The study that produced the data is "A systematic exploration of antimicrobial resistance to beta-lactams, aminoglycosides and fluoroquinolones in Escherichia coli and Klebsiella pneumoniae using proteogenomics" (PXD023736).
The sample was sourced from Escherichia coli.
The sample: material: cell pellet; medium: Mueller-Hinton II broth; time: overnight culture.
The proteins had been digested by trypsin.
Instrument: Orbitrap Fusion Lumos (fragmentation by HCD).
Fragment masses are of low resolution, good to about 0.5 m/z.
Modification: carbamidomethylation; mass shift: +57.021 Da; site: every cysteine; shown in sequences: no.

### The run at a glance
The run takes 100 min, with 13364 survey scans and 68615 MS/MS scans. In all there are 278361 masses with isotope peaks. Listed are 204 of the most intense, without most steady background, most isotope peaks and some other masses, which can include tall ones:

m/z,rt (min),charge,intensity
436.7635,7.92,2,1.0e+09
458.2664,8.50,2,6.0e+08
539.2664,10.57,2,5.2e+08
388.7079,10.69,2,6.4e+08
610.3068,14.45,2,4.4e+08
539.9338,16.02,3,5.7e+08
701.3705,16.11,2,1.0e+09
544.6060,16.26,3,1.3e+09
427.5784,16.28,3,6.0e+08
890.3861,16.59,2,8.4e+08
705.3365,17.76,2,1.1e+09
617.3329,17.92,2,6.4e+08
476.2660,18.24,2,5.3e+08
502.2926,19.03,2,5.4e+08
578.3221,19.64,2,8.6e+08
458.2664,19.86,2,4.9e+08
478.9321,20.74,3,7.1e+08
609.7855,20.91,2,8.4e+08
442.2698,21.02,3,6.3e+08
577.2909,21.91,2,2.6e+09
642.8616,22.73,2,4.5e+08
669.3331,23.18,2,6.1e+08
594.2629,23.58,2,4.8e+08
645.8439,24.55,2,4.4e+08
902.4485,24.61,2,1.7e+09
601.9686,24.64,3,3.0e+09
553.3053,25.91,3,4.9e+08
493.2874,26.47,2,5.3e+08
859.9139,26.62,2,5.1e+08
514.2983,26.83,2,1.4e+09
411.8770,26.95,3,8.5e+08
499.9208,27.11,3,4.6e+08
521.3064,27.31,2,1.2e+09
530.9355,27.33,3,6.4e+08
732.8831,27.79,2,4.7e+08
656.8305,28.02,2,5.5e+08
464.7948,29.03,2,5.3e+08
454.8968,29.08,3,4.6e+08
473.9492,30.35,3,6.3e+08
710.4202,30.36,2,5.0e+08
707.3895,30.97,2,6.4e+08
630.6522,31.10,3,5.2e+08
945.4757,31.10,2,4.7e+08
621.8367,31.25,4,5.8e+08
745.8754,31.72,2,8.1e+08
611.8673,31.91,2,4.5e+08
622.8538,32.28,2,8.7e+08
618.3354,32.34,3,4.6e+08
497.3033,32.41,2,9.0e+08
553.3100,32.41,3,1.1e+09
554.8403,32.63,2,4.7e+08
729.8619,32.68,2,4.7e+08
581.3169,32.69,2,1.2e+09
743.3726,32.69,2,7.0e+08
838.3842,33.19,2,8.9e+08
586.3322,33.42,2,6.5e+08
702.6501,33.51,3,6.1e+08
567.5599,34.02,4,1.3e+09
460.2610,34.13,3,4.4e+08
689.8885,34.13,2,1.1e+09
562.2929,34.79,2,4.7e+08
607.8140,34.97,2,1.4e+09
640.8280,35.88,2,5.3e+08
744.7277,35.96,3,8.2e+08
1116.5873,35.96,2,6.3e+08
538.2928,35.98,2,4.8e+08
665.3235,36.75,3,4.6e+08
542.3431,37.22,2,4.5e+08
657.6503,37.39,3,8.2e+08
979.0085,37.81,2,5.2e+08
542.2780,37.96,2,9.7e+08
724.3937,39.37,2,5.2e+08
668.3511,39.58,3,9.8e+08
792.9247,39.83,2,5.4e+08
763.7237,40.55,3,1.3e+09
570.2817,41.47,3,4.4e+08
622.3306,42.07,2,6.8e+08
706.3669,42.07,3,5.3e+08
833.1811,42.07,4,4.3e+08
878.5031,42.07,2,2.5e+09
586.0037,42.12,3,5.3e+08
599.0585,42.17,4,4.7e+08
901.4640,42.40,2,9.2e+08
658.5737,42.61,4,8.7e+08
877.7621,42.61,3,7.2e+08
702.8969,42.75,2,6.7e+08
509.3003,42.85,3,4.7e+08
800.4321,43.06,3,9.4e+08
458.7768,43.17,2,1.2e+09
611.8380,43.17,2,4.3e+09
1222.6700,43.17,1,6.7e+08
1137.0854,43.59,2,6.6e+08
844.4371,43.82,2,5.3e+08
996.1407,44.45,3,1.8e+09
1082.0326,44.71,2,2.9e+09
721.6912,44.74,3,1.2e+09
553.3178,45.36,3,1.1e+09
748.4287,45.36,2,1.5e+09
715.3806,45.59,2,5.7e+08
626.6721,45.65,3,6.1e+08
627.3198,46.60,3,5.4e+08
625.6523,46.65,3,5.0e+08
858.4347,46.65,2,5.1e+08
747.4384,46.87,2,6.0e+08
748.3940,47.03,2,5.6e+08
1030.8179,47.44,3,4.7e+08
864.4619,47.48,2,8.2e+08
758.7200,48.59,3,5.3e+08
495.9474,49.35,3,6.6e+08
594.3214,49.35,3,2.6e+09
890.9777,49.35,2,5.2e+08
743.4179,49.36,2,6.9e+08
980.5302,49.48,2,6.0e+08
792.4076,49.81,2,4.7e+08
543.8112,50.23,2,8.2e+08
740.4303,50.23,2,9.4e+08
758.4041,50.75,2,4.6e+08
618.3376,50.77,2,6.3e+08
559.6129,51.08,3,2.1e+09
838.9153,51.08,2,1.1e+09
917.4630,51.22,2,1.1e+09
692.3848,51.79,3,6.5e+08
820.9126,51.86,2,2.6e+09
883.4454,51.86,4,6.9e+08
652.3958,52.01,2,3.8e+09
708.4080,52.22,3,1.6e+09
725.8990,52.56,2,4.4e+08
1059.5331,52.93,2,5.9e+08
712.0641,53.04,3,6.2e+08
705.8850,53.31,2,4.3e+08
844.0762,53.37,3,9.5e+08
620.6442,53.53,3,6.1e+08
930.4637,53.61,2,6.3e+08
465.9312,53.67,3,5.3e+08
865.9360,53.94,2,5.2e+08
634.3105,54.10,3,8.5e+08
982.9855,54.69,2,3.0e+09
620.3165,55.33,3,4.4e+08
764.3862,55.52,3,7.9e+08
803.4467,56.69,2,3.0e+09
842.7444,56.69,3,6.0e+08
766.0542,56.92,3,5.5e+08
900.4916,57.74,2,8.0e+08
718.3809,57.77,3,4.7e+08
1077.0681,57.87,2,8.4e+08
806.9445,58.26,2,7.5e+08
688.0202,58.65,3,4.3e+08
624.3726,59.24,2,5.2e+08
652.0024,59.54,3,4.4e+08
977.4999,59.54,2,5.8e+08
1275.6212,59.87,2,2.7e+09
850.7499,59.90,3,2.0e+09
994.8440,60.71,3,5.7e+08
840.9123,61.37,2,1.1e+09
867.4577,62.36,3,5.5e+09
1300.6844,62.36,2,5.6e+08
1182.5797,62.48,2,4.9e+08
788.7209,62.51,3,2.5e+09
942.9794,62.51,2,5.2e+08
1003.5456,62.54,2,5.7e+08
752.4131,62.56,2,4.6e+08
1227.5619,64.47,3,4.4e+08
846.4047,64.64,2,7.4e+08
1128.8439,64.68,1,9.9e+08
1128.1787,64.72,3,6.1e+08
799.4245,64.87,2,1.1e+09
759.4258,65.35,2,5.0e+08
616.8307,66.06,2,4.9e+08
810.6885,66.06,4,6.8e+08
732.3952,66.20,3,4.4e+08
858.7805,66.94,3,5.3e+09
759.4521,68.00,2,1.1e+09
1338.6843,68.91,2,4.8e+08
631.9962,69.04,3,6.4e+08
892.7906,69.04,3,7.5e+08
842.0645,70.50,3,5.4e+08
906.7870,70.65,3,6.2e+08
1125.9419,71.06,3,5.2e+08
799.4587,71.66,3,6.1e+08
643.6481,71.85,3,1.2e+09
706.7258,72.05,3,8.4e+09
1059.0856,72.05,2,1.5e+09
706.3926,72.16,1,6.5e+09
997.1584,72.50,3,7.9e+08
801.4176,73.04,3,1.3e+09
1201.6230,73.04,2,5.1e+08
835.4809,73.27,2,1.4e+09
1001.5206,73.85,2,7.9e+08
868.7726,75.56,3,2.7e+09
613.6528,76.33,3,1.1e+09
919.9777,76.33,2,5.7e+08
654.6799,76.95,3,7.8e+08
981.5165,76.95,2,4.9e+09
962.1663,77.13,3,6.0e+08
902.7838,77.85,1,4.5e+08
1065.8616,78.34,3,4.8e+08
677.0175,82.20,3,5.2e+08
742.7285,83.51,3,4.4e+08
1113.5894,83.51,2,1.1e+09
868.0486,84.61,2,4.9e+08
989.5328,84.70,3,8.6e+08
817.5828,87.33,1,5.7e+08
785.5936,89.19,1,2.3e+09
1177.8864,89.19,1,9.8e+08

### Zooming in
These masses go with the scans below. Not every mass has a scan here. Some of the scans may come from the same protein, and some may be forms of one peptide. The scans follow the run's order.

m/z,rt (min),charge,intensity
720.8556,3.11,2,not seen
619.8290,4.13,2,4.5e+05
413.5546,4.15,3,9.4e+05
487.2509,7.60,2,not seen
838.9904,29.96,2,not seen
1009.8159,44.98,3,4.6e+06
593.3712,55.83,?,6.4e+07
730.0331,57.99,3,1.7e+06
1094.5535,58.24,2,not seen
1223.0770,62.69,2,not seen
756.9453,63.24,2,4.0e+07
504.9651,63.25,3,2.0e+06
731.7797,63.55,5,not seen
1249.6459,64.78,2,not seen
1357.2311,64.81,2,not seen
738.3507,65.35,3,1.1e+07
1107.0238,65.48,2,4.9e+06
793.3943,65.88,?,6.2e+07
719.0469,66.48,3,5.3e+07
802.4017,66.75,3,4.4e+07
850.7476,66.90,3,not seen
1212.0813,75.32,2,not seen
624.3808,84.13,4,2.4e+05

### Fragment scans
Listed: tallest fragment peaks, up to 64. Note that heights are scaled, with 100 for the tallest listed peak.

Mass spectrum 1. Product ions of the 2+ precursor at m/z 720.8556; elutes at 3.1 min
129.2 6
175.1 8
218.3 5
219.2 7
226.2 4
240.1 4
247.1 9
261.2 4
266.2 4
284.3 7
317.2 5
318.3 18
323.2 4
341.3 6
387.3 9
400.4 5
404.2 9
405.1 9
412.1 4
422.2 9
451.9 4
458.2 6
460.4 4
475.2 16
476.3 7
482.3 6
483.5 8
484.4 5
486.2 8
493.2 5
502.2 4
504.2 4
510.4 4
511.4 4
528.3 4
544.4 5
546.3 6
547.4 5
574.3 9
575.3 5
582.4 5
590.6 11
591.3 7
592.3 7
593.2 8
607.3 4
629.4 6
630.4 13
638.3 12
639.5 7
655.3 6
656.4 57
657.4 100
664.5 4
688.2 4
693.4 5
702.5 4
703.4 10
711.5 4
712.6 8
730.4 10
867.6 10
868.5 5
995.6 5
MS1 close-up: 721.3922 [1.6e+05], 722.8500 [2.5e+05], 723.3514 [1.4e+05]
Candidate sequences:
1. MEGQQHGEQLKR (prob. 99%)
Marked peaks: 175.1 (y1+), 544.4 (y4+), 730.4 (y6+), 867.6 (y7+), 995.6 (y8+), 261.2 (b2+), 318.3 (b3+), 574.3 (b5+), 711.5 (b6+), 656.4 (y5-NH3+), 693.4 (b6-H2O+), 546.3 (a5+), 868.5 (y7+ iso1)

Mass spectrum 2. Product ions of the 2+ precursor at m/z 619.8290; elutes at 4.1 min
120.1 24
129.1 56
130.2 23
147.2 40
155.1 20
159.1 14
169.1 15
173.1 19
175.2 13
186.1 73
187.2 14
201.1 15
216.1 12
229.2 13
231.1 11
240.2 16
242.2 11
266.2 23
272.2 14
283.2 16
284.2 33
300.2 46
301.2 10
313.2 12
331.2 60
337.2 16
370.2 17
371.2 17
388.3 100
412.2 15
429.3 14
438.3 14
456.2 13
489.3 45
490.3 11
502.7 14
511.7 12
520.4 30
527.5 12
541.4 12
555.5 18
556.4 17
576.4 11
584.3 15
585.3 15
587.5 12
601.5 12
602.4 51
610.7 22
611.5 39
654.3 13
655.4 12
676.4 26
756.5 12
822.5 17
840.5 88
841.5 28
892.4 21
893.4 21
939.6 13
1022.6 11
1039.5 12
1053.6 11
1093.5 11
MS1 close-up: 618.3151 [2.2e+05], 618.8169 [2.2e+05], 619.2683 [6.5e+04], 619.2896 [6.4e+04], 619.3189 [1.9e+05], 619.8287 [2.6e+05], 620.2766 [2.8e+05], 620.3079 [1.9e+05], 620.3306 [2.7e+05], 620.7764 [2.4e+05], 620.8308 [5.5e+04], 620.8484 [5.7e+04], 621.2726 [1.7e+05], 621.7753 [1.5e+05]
Candidate sequences:
1. ANNVGELEKHK (prob. 99%)
Marked peaks: 147.2 (y1+), 284.2 (y2+), 412.2 (y3+), 541.4 (y4+), 654.3 (y5+), 840.5 (y7+), 939.6 (y8+), 1053.6 (y9+), 527.5 (y9++), 584.3 (y10++), 186.1 (b2+), 300.2 (b3+), 456.2 (b5+), 585.3 (b6+), 129.1 (y1-H2O+), 266.2 (y2-H2O+), 822.5 (y7-H2O+), 169.1 (b2-NH3+), 283.2 (b3-NH3+), 438.3 (b5-H2O+), 272.2 (a3+), 371.2 (a4+), 841.5 (y7+ iso1)

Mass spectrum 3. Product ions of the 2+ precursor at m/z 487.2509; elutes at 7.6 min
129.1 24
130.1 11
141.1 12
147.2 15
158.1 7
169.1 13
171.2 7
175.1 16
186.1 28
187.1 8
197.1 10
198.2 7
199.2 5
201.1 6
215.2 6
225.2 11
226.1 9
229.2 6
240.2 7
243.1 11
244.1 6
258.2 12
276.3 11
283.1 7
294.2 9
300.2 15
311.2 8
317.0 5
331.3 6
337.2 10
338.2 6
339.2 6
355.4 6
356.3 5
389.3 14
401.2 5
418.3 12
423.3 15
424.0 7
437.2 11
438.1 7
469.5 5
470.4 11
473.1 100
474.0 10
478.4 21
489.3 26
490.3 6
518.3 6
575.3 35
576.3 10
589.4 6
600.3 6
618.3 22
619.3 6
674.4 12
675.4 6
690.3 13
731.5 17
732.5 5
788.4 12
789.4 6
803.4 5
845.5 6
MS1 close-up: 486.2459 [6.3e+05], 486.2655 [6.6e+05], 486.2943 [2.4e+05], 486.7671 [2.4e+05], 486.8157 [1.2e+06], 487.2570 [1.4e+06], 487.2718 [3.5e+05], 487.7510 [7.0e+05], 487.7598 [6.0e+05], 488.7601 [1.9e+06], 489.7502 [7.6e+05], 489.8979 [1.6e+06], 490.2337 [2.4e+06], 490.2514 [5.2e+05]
Against scan 2, the neutral mass is about 265.16 Da lighter. The peaks in common include scan 2's b2+, b3+ and y1+. Shifted by that mass: scan 2's y4+ to 276.3 (y2+ here), y5+ to 389.3 (y3+ here), y7+ to 575.3 (y5+ here), y8+ to 674.4 (y6+ here), y9+ to 788.4 (y7+ here).
Candidate sequences:
1. ANNVGELEK (prob. 99%)
Marked peaks: 147.2 (y1+), 276.3 (y2+), 389.3 (y3+), 518.3 (y4+), 575.3 (y5+), 674.4 (y6+), 788.4 (y7+), 186.1 (b2+), 300.2 (b3+), 129.1 (y1-H2O+), 258.2 (y2-H2O+), 169.1 (b2-NH3+), 283.1 (b3-NH3+), 158.1 (a2+), 478.4 (p-H2O++), 576.3 (y5+ iso1), 675.4 (y6+ iso1), 789.4 (y7+ iso1)

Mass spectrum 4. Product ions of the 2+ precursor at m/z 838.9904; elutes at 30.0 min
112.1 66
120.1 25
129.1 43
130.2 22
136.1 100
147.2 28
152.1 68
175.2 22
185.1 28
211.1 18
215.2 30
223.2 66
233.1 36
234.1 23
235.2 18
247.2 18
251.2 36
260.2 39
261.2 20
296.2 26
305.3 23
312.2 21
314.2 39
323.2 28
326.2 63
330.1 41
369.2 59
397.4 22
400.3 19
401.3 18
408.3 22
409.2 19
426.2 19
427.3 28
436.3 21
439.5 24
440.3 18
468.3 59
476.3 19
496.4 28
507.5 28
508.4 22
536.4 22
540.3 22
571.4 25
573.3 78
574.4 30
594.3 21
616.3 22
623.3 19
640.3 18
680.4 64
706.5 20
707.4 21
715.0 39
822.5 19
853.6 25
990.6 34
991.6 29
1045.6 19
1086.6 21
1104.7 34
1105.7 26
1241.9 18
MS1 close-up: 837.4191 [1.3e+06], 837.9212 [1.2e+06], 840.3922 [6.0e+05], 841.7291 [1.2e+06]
Candidate sequences:
1. KGHIAGSINLLPSEIK (prob. 99%)
Marked peaks: 147.2 (y1+), 260.2 (y2+), 476.3 (y4+), 573.3 (y5+), 323.2 (b3+), 436.3 (b4+), 496.4 (b10++), 1104.7 (b11+), 129.1 (y1-H2O+), 1086.6 (b11-H2O+), 408.3 (a4+), 536.4 (a6+), 623.3 (a7+), 574.4 (y5+ iso1), 1105.7 (b11+ iso1)

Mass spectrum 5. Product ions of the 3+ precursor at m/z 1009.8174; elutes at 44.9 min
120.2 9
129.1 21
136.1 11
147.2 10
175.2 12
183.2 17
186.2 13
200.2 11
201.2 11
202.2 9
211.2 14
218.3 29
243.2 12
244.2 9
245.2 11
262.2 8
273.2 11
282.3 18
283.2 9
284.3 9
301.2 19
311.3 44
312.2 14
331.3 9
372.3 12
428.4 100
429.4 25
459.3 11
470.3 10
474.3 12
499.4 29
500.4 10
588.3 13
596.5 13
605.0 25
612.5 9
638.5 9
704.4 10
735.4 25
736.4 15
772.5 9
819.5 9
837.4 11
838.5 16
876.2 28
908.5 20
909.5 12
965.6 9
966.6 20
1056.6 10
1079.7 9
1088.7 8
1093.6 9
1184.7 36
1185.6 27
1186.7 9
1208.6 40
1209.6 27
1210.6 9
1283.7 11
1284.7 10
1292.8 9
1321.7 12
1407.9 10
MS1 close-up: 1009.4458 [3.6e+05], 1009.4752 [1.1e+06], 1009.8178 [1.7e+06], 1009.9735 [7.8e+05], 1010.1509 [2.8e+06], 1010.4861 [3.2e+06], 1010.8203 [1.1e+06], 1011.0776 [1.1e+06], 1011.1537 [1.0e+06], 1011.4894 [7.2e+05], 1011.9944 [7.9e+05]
Candidate sequences:
1. SNLDRSPM(+15.99)YAGVIEGVGPRYCPSIEDK isolated at M+1 (prob. 60%)
Marked peaks: 147.2 (y1+), 262.2 (y2+), 1321.7 (y11+), 459.3 (b8++), 1208.6 (b11+), 605.0 (b11++), 129.1 (y1-H2O+), 245.2 (y2-NH3+), 136.1 (Y immonium), 1209.6 (b11+ iso1)

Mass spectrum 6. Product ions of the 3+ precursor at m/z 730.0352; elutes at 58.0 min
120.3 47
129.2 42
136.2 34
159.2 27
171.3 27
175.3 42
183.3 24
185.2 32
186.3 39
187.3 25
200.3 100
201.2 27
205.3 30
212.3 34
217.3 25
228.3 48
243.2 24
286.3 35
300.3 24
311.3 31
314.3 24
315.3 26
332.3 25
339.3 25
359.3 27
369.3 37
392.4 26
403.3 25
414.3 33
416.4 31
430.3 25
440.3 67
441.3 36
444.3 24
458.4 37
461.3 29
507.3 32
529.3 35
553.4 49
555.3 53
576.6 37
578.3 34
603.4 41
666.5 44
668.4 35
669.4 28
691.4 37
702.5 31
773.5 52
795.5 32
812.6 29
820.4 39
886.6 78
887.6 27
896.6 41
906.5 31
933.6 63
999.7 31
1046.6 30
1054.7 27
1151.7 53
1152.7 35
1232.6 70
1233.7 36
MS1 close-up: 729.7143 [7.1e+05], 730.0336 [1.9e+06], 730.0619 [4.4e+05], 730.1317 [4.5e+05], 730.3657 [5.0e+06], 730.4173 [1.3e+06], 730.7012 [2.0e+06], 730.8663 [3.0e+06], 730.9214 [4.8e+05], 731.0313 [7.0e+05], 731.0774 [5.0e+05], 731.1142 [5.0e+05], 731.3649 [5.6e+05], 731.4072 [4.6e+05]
Candidate sequences:
1. FPNVYGIDMPSATELIAHGR (prob. 99%)
Marked peaks: 175.3 (y1+), 369.3 (y3+), 440.3 (y4+), 553.4 (y5+), 666.5 (y6+), 795.5 (y7+), 896.6 (y8+), 1054.7 (y10+), 1151.7 (y11+), 576.6 (y11++), 359.3 (b3+), 458.4 (b4+), 906.5 (b8+), 603.4 (b5-H2O+), 217.3 (a2+), 430.3 (a4+), 120.3 (F immonium), 136.2 (Y immonium), 1152.7 (y11+ iso1)

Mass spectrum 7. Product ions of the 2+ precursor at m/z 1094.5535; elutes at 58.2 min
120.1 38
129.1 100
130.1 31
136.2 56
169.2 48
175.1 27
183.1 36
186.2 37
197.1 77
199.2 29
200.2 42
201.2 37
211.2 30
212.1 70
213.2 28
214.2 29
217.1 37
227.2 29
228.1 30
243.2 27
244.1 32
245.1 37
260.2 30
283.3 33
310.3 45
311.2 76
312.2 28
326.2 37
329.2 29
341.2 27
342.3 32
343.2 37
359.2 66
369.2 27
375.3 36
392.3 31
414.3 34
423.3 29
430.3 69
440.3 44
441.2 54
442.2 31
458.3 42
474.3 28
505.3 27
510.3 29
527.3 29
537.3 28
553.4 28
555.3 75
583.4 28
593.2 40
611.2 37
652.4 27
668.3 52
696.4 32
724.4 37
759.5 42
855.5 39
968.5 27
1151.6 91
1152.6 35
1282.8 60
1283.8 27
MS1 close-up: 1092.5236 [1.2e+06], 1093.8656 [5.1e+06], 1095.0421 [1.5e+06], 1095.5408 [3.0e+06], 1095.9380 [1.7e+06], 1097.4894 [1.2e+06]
Same neutral mass as scan 6, in a different charge state and at about the same time. The peaks in common include scan 6's b3+, b4+, y1+, y3+, y4+, y5+ and y11+.
Candidate sequences:
1. FPNVYGIDMPSATELIAHGR (prob. 90%)
Marked peaks: 175.1 (y1+), 369.2 (y3+), 440.3 (y4+), 553.4 (y5+), 1151.6 (y11+), 1282.8 (y12+), 245.1 (b2+), 359.2 (b3+), 458.3 (b4+), 214.2 (y2-H2O+), 423.3 (y4-NH3+), 227.2 (b2-H2O+), 228.1 (b2-NH3+), 341.2 (b3-H2O+), 441.2 (b4-NH3+), 217.1 (a2+), 136.2 (Y immonium), 1152.6 (y11+ iso1), 1283.8 (y12+ iso1)

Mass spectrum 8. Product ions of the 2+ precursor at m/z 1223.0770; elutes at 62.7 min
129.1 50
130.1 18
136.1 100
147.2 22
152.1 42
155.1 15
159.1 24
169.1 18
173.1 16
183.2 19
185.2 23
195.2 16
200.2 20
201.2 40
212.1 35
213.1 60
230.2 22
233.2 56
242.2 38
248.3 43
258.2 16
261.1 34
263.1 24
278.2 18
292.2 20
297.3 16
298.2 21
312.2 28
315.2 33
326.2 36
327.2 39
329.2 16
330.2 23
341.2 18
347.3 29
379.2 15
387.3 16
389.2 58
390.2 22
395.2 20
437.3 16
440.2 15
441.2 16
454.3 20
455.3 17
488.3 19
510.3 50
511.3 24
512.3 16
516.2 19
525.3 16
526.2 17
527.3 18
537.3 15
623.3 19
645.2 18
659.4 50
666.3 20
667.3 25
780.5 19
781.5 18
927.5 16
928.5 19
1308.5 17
Candidate sequences:
1. AENPDIQQFECSVFNGVYVTK (prob. 99%)
Marked peaks: 147.2 (y1+), 248.3 (y2+), 347.3 (y3+), 666.3 (y6+), 780.5 (y7+), 927.5 (y8+), 201.2 (b2+), 315.2 (b3+), 527.3 (b5+), 330.2 (y3-NH3+), 183.2 (b2-H2O+), 297.3 (b3-H2O+), 298.2 (b3-NH3+), 395.2 (b4-NH3+), 623.3 (b6-NH3+), 173.1 (a2+), 510.3 (y4+ or b5-NH3+), 136.1 (Y immonium)

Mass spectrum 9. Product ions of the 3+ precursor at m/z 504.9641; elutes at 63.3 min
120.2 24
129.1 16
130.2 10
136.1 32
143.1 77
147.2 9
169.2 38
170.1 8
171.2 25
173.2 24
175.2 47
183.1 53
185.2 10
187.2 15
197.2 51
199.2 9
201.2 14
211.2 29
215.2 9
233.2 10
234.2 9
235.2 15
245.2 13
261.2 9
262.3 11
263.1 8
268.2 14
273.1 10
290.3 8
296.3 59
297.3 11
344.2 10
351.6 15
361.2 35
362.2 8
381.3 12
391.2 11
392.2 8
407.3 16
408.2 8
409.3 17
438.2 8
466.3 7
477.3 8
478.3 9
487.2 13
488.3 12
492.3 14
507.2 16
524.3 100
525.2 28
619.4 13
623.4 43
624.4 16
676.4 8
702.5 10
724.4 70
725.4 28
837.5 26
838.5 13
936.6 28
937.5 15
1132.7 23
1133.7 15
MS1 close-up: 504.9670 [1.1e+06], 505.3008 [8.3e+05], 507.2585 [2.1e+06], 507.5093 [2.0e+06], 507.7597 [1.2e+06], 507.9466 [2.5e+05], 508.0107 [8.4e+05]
Candidate sequences:
1. GLPIPVVITVYADR (prob. 99%)
Marked peaks: 175.2 (y1+), 290.3 (y2+), 361.2 (y3+), 524.3 (y4+), 623.4 (y5+), 724.4 (y6+), 837.5 (y7+), 936.6 (y8+), 1132.7 (y10+), 171.2 (b2+), 268.2 (b3+), 381.3 (b4+), 478.3 (b5+), 676.4 (b7+), 273.1 (y2-NH3+), 344.2 (y3-NH3+), 507.2 (y4-NH3+), 143.1 (a2+), 136.1 (Y immonium), 362.2 (y3+ iso1), 525.2 (y4+ iso1), 624.4 (y5+ iso1), 725.4 (y6+ iso1), 838.5 (y7+ iso1), 937.5 (y8+ iso1), 1133.7 (y10+ iso1)

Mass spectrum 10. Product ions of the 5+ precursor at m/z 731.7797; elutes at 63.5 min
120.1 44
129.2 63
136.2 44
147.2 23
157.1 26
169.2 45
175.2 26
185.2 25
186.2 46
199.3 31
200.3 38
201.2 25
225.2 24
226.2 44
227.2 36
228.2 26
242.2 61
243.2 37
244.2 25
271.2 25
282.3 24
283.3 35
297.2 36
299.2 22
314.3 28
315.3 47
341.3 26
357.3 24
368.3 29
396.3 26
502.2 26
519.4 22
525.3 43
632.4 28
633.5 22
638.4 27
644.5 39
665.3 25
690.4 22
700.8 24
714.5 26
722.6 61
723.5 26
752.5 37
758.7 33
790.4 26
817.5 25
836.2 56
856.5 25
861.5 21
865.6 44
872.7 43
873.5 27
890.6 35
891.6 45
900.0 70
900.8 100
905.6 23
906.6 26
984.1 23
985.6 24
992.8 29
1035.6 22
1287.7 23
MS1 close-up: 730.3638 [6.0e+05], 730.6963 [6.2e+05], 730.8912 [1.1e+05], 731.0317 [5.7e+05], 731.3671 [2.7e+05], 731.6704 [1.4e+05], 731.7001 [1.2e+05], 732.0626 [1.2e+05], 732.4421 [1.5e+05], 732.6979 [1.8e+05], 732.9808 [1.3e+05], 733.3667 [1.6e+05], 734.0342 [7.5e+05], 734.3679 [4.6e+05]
Candidate sequences: unidentified

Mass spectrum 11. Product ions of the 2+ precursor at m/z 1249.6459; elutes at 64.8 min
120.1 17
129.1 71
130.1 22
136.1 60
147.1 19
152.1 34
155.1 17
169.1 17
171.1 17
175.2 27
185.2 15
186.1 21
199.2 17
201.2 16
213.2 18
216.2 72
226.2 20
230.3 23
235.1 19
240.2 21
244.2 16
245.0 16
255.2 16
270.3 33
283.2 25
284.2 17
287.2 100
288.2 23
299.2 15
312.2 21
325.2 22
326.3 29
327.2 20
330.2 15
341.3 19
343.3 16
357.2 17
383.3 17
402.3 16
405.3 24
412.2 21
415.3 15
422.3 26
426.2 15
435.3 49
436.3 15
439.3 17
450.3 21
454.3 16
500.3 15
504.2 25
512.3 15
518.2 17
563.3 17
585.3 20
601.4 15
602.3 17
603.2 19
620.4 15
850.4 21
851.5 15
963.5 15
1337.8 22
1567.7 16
Candidate sequences:
1. SQAYLGVLVDDLCTLGTKEPYR (prob. 90%)
Marked peaks: 175.2 (y1+), 435.3 (y3+), 850.4 (y7+), 963.5 (y8+), 1337.8 (y11+), 1567.7 (y13+), 216.2 (b2+), 287.2 (b3+), 450.3 (b4+), 563.3 (b5+), 620.4 (b6+), 199.2 (b2-NH3+), 270.3 (b3-NH3+), 602.3 (b6-H2O+), 603.2 (b6-NH3+), 422.3 (a4+), 136.1 (Y immonium), 436.3 (y3+ iso1)

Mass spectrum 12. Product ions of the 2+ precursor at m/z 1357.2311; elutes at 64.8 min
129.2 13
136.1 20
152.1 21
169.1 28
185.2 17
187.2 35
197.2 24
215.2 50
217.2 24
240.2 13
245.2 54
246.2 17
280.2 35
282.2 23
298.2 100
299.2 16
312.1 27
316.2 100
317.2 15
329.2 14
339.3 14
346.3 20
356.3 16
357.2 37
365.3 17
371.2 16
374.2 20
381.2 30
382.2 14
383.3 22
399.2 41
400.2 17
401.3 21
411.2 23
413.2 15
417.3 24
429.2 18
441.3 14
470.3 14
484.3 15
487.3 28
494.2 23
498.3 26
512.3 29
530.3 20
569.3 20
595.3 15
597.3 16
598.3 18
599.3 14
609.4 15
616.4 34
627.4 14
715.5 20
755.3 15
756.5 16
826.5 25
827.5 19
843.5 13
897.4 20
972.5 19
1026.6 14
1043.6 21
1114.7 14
Candidate sequences:
1. LTTLTPFAPALTDEQAAEQVEIQVK (prob. 90%)
Marked peaks: 374.2 (y3+), 487.3 (y4+), 616.4 (y5+), 715.5 (y6+), 843.5 (y7+), 972.5 (y8+), 1043.6 (y9+), 1114.7 (y10+), 215.2 (b2+), 316.2 (b3+), 429.2 (b4+), 530.3 (b5+), 627.4 (b6+), 356.3 (y3-H2O+), 357.2 (y3-NH3+), 470.3 (y4-NH3+), 598.3 (y5-H2O+), 826.5 (y7-NH3+), 1026.6 (y9-NH3+), 197.2 (b2-H2O+), 298.2 (b3-H2O+), 411.2 (b4-H2O+), 512.3 (b5-H2O+), 609.4 (b6-H2O+), 756.5 (b7-H2O+), 187.2 (a2+), 401.3 (a4+)

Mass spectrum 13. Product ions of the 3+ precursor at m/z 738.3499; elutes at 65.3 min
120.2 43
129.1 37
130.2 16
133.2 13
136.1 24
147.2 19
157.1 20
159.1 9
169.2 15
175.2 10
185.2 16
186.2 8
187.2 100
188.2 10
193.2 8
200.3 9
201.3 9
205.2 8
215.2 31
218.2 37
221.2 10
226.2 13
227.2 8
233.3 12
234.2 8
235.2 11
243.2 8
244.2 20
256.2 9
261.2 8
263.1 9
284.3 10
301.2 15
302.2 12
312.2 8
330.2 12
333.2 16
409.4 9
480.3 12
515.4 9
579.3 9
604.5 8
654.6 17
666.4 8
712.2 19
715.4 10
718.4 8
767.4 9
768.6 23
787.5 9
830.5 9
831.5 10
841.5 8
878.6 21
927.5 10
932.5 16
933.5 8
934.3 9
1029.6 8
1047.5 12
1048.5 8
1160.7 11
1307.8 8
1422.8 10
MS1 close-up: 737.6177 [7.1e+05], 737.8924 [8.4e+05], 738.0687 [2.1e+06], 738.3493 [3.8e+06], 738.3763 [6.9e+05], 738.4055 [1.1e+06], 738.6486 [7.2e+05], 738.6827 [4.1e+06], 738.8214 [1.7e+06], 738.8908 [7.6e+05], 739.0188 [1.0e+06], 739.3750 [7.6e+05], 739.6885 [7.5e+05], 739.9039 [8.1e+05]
Candidate sequences:
1. DVDQGYLDFLDTLRNDDAK (prob. 99%)
Marked peaks: 147.2 (y1+), 218.2 (y2+), 333.2 (y3+), 718.4 (y6+), 831.5 (y7+), 932.5 (y8+), 1047.5 (y9+), 1160.7 (y10+), 1307.8 (y11+), 654.6 (y11++), 1422.8 (y12+), 712.2 (y12++), 768.6 (y13++), 878.6 (y15++), 215.2 (b2+), 330.2 (b3+), 129.1 (y1-H2O+), 1029.6 (y9-H2O+), 312.2 (b3-H2O+), 187.2 (a2+), 515.4 (b5+ or y9-H2O++), 120.2 (F immonium), 136.1 (Y immonium), 1048.5 (y9+ iso1)

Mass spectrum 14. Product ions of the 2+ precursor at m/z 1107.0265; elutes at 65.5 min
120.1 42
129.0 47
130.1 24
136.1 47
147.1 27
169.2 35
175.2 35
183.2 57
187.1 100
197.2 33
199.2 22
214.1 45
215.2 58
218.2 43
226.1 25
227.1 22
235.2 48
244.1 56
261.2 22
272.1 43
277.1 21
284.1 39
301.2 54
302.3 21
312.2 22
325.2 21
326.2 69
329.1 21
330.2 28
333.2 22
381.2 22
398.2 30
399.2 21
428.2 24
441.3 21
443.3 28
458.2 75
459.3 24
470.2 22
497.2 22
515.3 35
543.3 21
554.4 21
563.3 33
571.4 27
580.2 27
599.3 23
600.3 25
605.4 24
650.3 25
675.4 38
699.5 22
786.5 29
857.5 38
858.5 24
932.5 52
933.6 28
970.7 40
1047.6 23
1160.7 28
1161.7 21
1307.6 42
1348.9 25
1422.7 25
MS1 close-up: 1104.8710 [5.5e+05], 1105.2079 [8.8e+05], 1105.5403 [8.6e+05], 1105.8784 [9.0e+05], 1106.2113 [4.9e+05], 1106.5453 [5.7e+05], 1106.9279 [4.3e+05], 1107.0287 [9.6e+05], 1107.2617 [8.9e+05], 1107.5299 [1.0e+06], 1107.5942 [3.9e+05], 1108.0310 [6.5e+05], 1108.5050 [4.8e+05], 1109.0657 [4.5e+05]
Same neutral mass as scan 13, in a different charge state and at about the same time. Recurring here: that scan's y1+, y2+, y3+, y8+, y9+, y10+, y11+ and y12+.
Candidate sequences:
1. DVDQGYLDFLDTLRNDDAK (prob. 99%)
Marked peaks: 147.1 (y1+), 218.2 (y2+), 333.2 (y3+), 932.5 (y8+), 1047.6 (y9+), 1160.7 (y10+), 1307.6 (y11+), 1422.7 (y12+), 215.2 (b2+), 330.2 (b3+), 458.2 (b4+), 515.3 (b5+), 197.2 (b2-H2O+), 312.2 (b3-H2O+), 441.3 (b4-NH3+), 497.2 (b5-H2O+), 187.1 (a2+), 650.3 (a6+), 120.1 (F immonium), 136.1 (Y immonium), 459.3 (b4+ iso1), 933.6 (y8+ iso1), 1161.7 (y10+ iso1)

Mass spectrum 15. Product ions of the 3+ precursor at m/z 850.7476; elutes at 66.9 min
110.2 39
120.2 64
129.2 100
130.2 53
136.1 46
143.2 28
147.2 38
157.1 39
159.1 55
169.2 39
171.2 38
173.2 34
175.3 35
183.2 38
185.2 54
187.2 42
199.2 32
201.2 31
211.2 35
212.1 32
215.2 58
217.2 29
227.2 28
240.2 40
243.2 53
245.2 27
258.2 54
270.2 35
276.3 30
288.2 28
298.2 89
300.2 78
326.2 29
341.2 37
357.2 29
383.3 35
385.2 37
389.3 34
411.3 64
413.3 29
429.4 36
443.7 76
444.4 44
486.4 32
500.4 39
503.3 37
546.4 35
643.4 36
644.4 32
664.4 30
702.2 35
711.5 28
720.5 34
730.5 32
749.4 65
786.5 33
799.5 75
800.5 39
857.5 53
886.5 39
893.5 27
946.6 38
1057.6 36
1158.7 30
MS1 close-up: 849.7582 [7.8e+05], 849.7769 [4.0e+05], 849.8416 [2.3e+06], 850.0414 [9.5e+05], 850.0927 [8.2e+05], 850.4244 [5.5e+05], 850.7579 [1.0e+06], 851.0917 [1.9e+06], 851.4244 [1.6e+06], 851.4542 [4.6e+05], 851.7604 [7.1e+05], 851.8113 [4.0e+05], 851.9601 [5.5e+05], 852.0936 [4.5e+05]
Candidate sequences:
1. KCSMIEHIMQSMQFPAELIEK (prob. 90%)
Marked peaks: 147.2 (y1+), 276.3 (y2+), 389.3 (y3+), 799.5 (y7+), 946.6 (y8+), 749.4 (b6+), 886.5 (b7+), 500.4 (b8++), 129.2 (y1-H2O+), 245.2 (b4-H2O++), 110.2 (H immonium), 120.2 (F immonium), 800.5 (y7+ iso1)

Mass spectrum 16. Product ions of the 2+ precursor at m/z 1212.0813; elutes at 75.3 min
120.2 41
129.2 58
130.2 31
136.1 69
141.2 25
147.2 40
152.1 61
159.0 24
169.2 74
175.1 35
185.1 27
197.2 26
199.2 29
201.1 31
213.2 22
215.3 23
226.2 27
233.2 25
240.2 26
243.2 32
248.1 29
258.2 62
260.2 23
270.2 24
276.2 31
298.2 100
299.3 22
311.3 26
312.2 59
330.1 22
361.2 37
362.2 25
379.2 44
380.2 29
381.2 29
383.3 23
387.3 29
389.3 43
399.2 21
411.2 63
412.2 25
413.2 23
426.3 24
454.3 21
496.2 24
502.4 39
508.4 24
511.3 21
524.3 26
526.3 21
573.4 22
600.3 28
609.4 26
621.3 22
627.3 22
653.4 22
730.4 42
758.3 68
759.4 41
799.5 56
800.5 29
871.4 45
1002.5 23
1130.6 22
Candidate sequences:
1. CSMIEHIMQSMQFPAELIEK isolated at M+1 (prob. 90%)
Marked peaks: 147.2 (y1+), 276.2 (y2+), 389.3 (y3+), 502.4 (y4+), 799.5 (y7+), 248.1 (b2+), 379.2 (b3+), 621.3 (b5+), 758.3 (b6+), 871.4 (b7+), 1002.5 (b8+), 1130.6 (b9+), 609.4 (b10++), 129.2 (y1-H2O+), 361.2 (b3-H2O+), 120.2 (F immonium), 759.4 (b6+ iso1), 800.5 (y7+ iso1)

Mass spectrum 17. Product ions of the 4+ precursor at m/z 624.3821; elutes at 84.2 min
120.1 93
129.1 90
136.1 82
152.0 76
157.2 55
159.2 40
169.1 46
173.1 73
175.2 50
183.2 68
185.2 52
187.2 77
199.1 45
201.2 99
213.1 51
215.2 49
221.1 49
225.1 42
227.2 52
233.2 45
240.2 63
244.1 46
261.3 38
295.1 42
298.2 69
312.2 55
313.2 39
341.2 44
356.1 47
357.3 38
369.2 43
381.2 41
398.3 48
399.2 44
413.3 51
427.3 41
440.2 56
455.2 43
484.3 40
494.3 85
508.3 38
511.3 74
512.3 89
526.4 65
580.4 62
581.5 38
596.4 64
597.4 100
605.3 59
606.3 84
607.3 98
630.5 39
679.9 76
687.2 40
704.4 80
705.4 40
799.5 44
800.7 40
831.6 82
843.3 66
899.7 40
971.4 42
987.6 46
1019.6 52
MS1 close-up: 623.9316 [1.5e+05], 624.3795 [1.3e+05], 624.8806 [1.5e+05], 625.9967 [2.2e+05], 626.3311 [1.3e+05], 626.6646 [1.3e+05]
Candidate sequences:
1. ISGVTPAAISILLVWLKKQGMLR (prob. 90%)
Marked peaks: 175.2 (y1+), 799.5 (y13++), 843.3 (y14++), 899.7 (y15++), 201.2 (b2+), 173.1 (a2+), 159.2 (W immonium)

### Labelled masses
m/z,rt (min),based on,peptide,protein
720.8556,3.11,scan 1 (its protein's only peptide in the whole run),MEGQQHGEQLKR,aroP (rests on one peptide)
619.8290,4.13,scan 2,ANNVGELEKHK,yibN
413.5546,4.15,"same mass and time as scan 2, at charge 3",ANNVGELEKHK,yibN
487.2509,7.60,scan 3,ANNVGELEK,yibN
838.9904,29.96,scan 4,KGHIAGSINLLPSEIK,yibN
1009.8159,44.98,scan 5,SNLDRSPM(+15.99)YAGVIEGVGPRYCPSIEDK isolated at M+1 (uncertain),"mnmG, if the peptide is right"
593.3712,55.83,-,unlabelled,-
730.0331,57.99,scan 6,FPNVYGIDMPSATELIAHGR,purF
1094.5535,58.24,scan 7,FPNVYGIDMPSATELIAHGR,purF
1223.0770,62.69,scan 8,AENPDIQQFECSVFNGVYVTK,purF
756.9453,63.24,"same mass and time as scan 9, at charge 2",GLPIPVVITVYADR,rplK
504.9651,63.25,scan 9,GLPIPVVITVYADR,rplK
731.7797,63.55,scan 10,unlabelled,-
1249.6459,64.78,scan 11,SQAYLGVLVDDLCTLGTKEPYR,mnmG
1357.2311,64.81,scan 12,LTTLTPFAPALTDEQAAEQVEIQVK,mnmG
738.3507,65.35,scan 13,DVDQGYLDFLDTLRNDDAK,purF
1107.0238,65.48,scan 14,DVDQGYLDFLDTLRNDDAK,purF
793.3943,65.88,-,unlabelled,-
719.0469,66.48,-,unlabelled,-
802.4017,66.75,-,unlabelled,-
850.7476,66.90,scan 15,KCSMIEHIMQSMQFPAELIEK,seqA
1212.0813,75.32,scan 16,CSMIEHIMQSMQFPAELIEK isolated at M+1,seqA
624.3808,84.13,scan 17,ISGVTPAAISILLVWLKKQGMLR,mnmG

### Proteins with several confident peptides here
- Scans 2, 3 and 4: 3 peptides of Uncharacterized protein YibN (yibN, P0AG29). These scans cover residues 67-93 of its 143 residues.
- Scans 6, 7, 8, 13 and 14: 3 peptides of Amidophosphoribosyltransferase (purF, P0AG16). These scans cover residues 402-421 and 449-488 of its 505 residues.
- Scans 11, 12 and 17: 3 peptides of tRNA uridine 5-carboxymethylaminomethyl modification enzyme MnmG (mnmG, Q8XAY0). These scans cover residues 406-427, 523-547 and 604-626 of its 629 residues. Scan 5 may belong here too.
- Scans 15 and 16: 2 peptides of Negative modulator of initiation of replication (seqA, P0AFY8). These scans cover residues 156-176 of its 181 residues.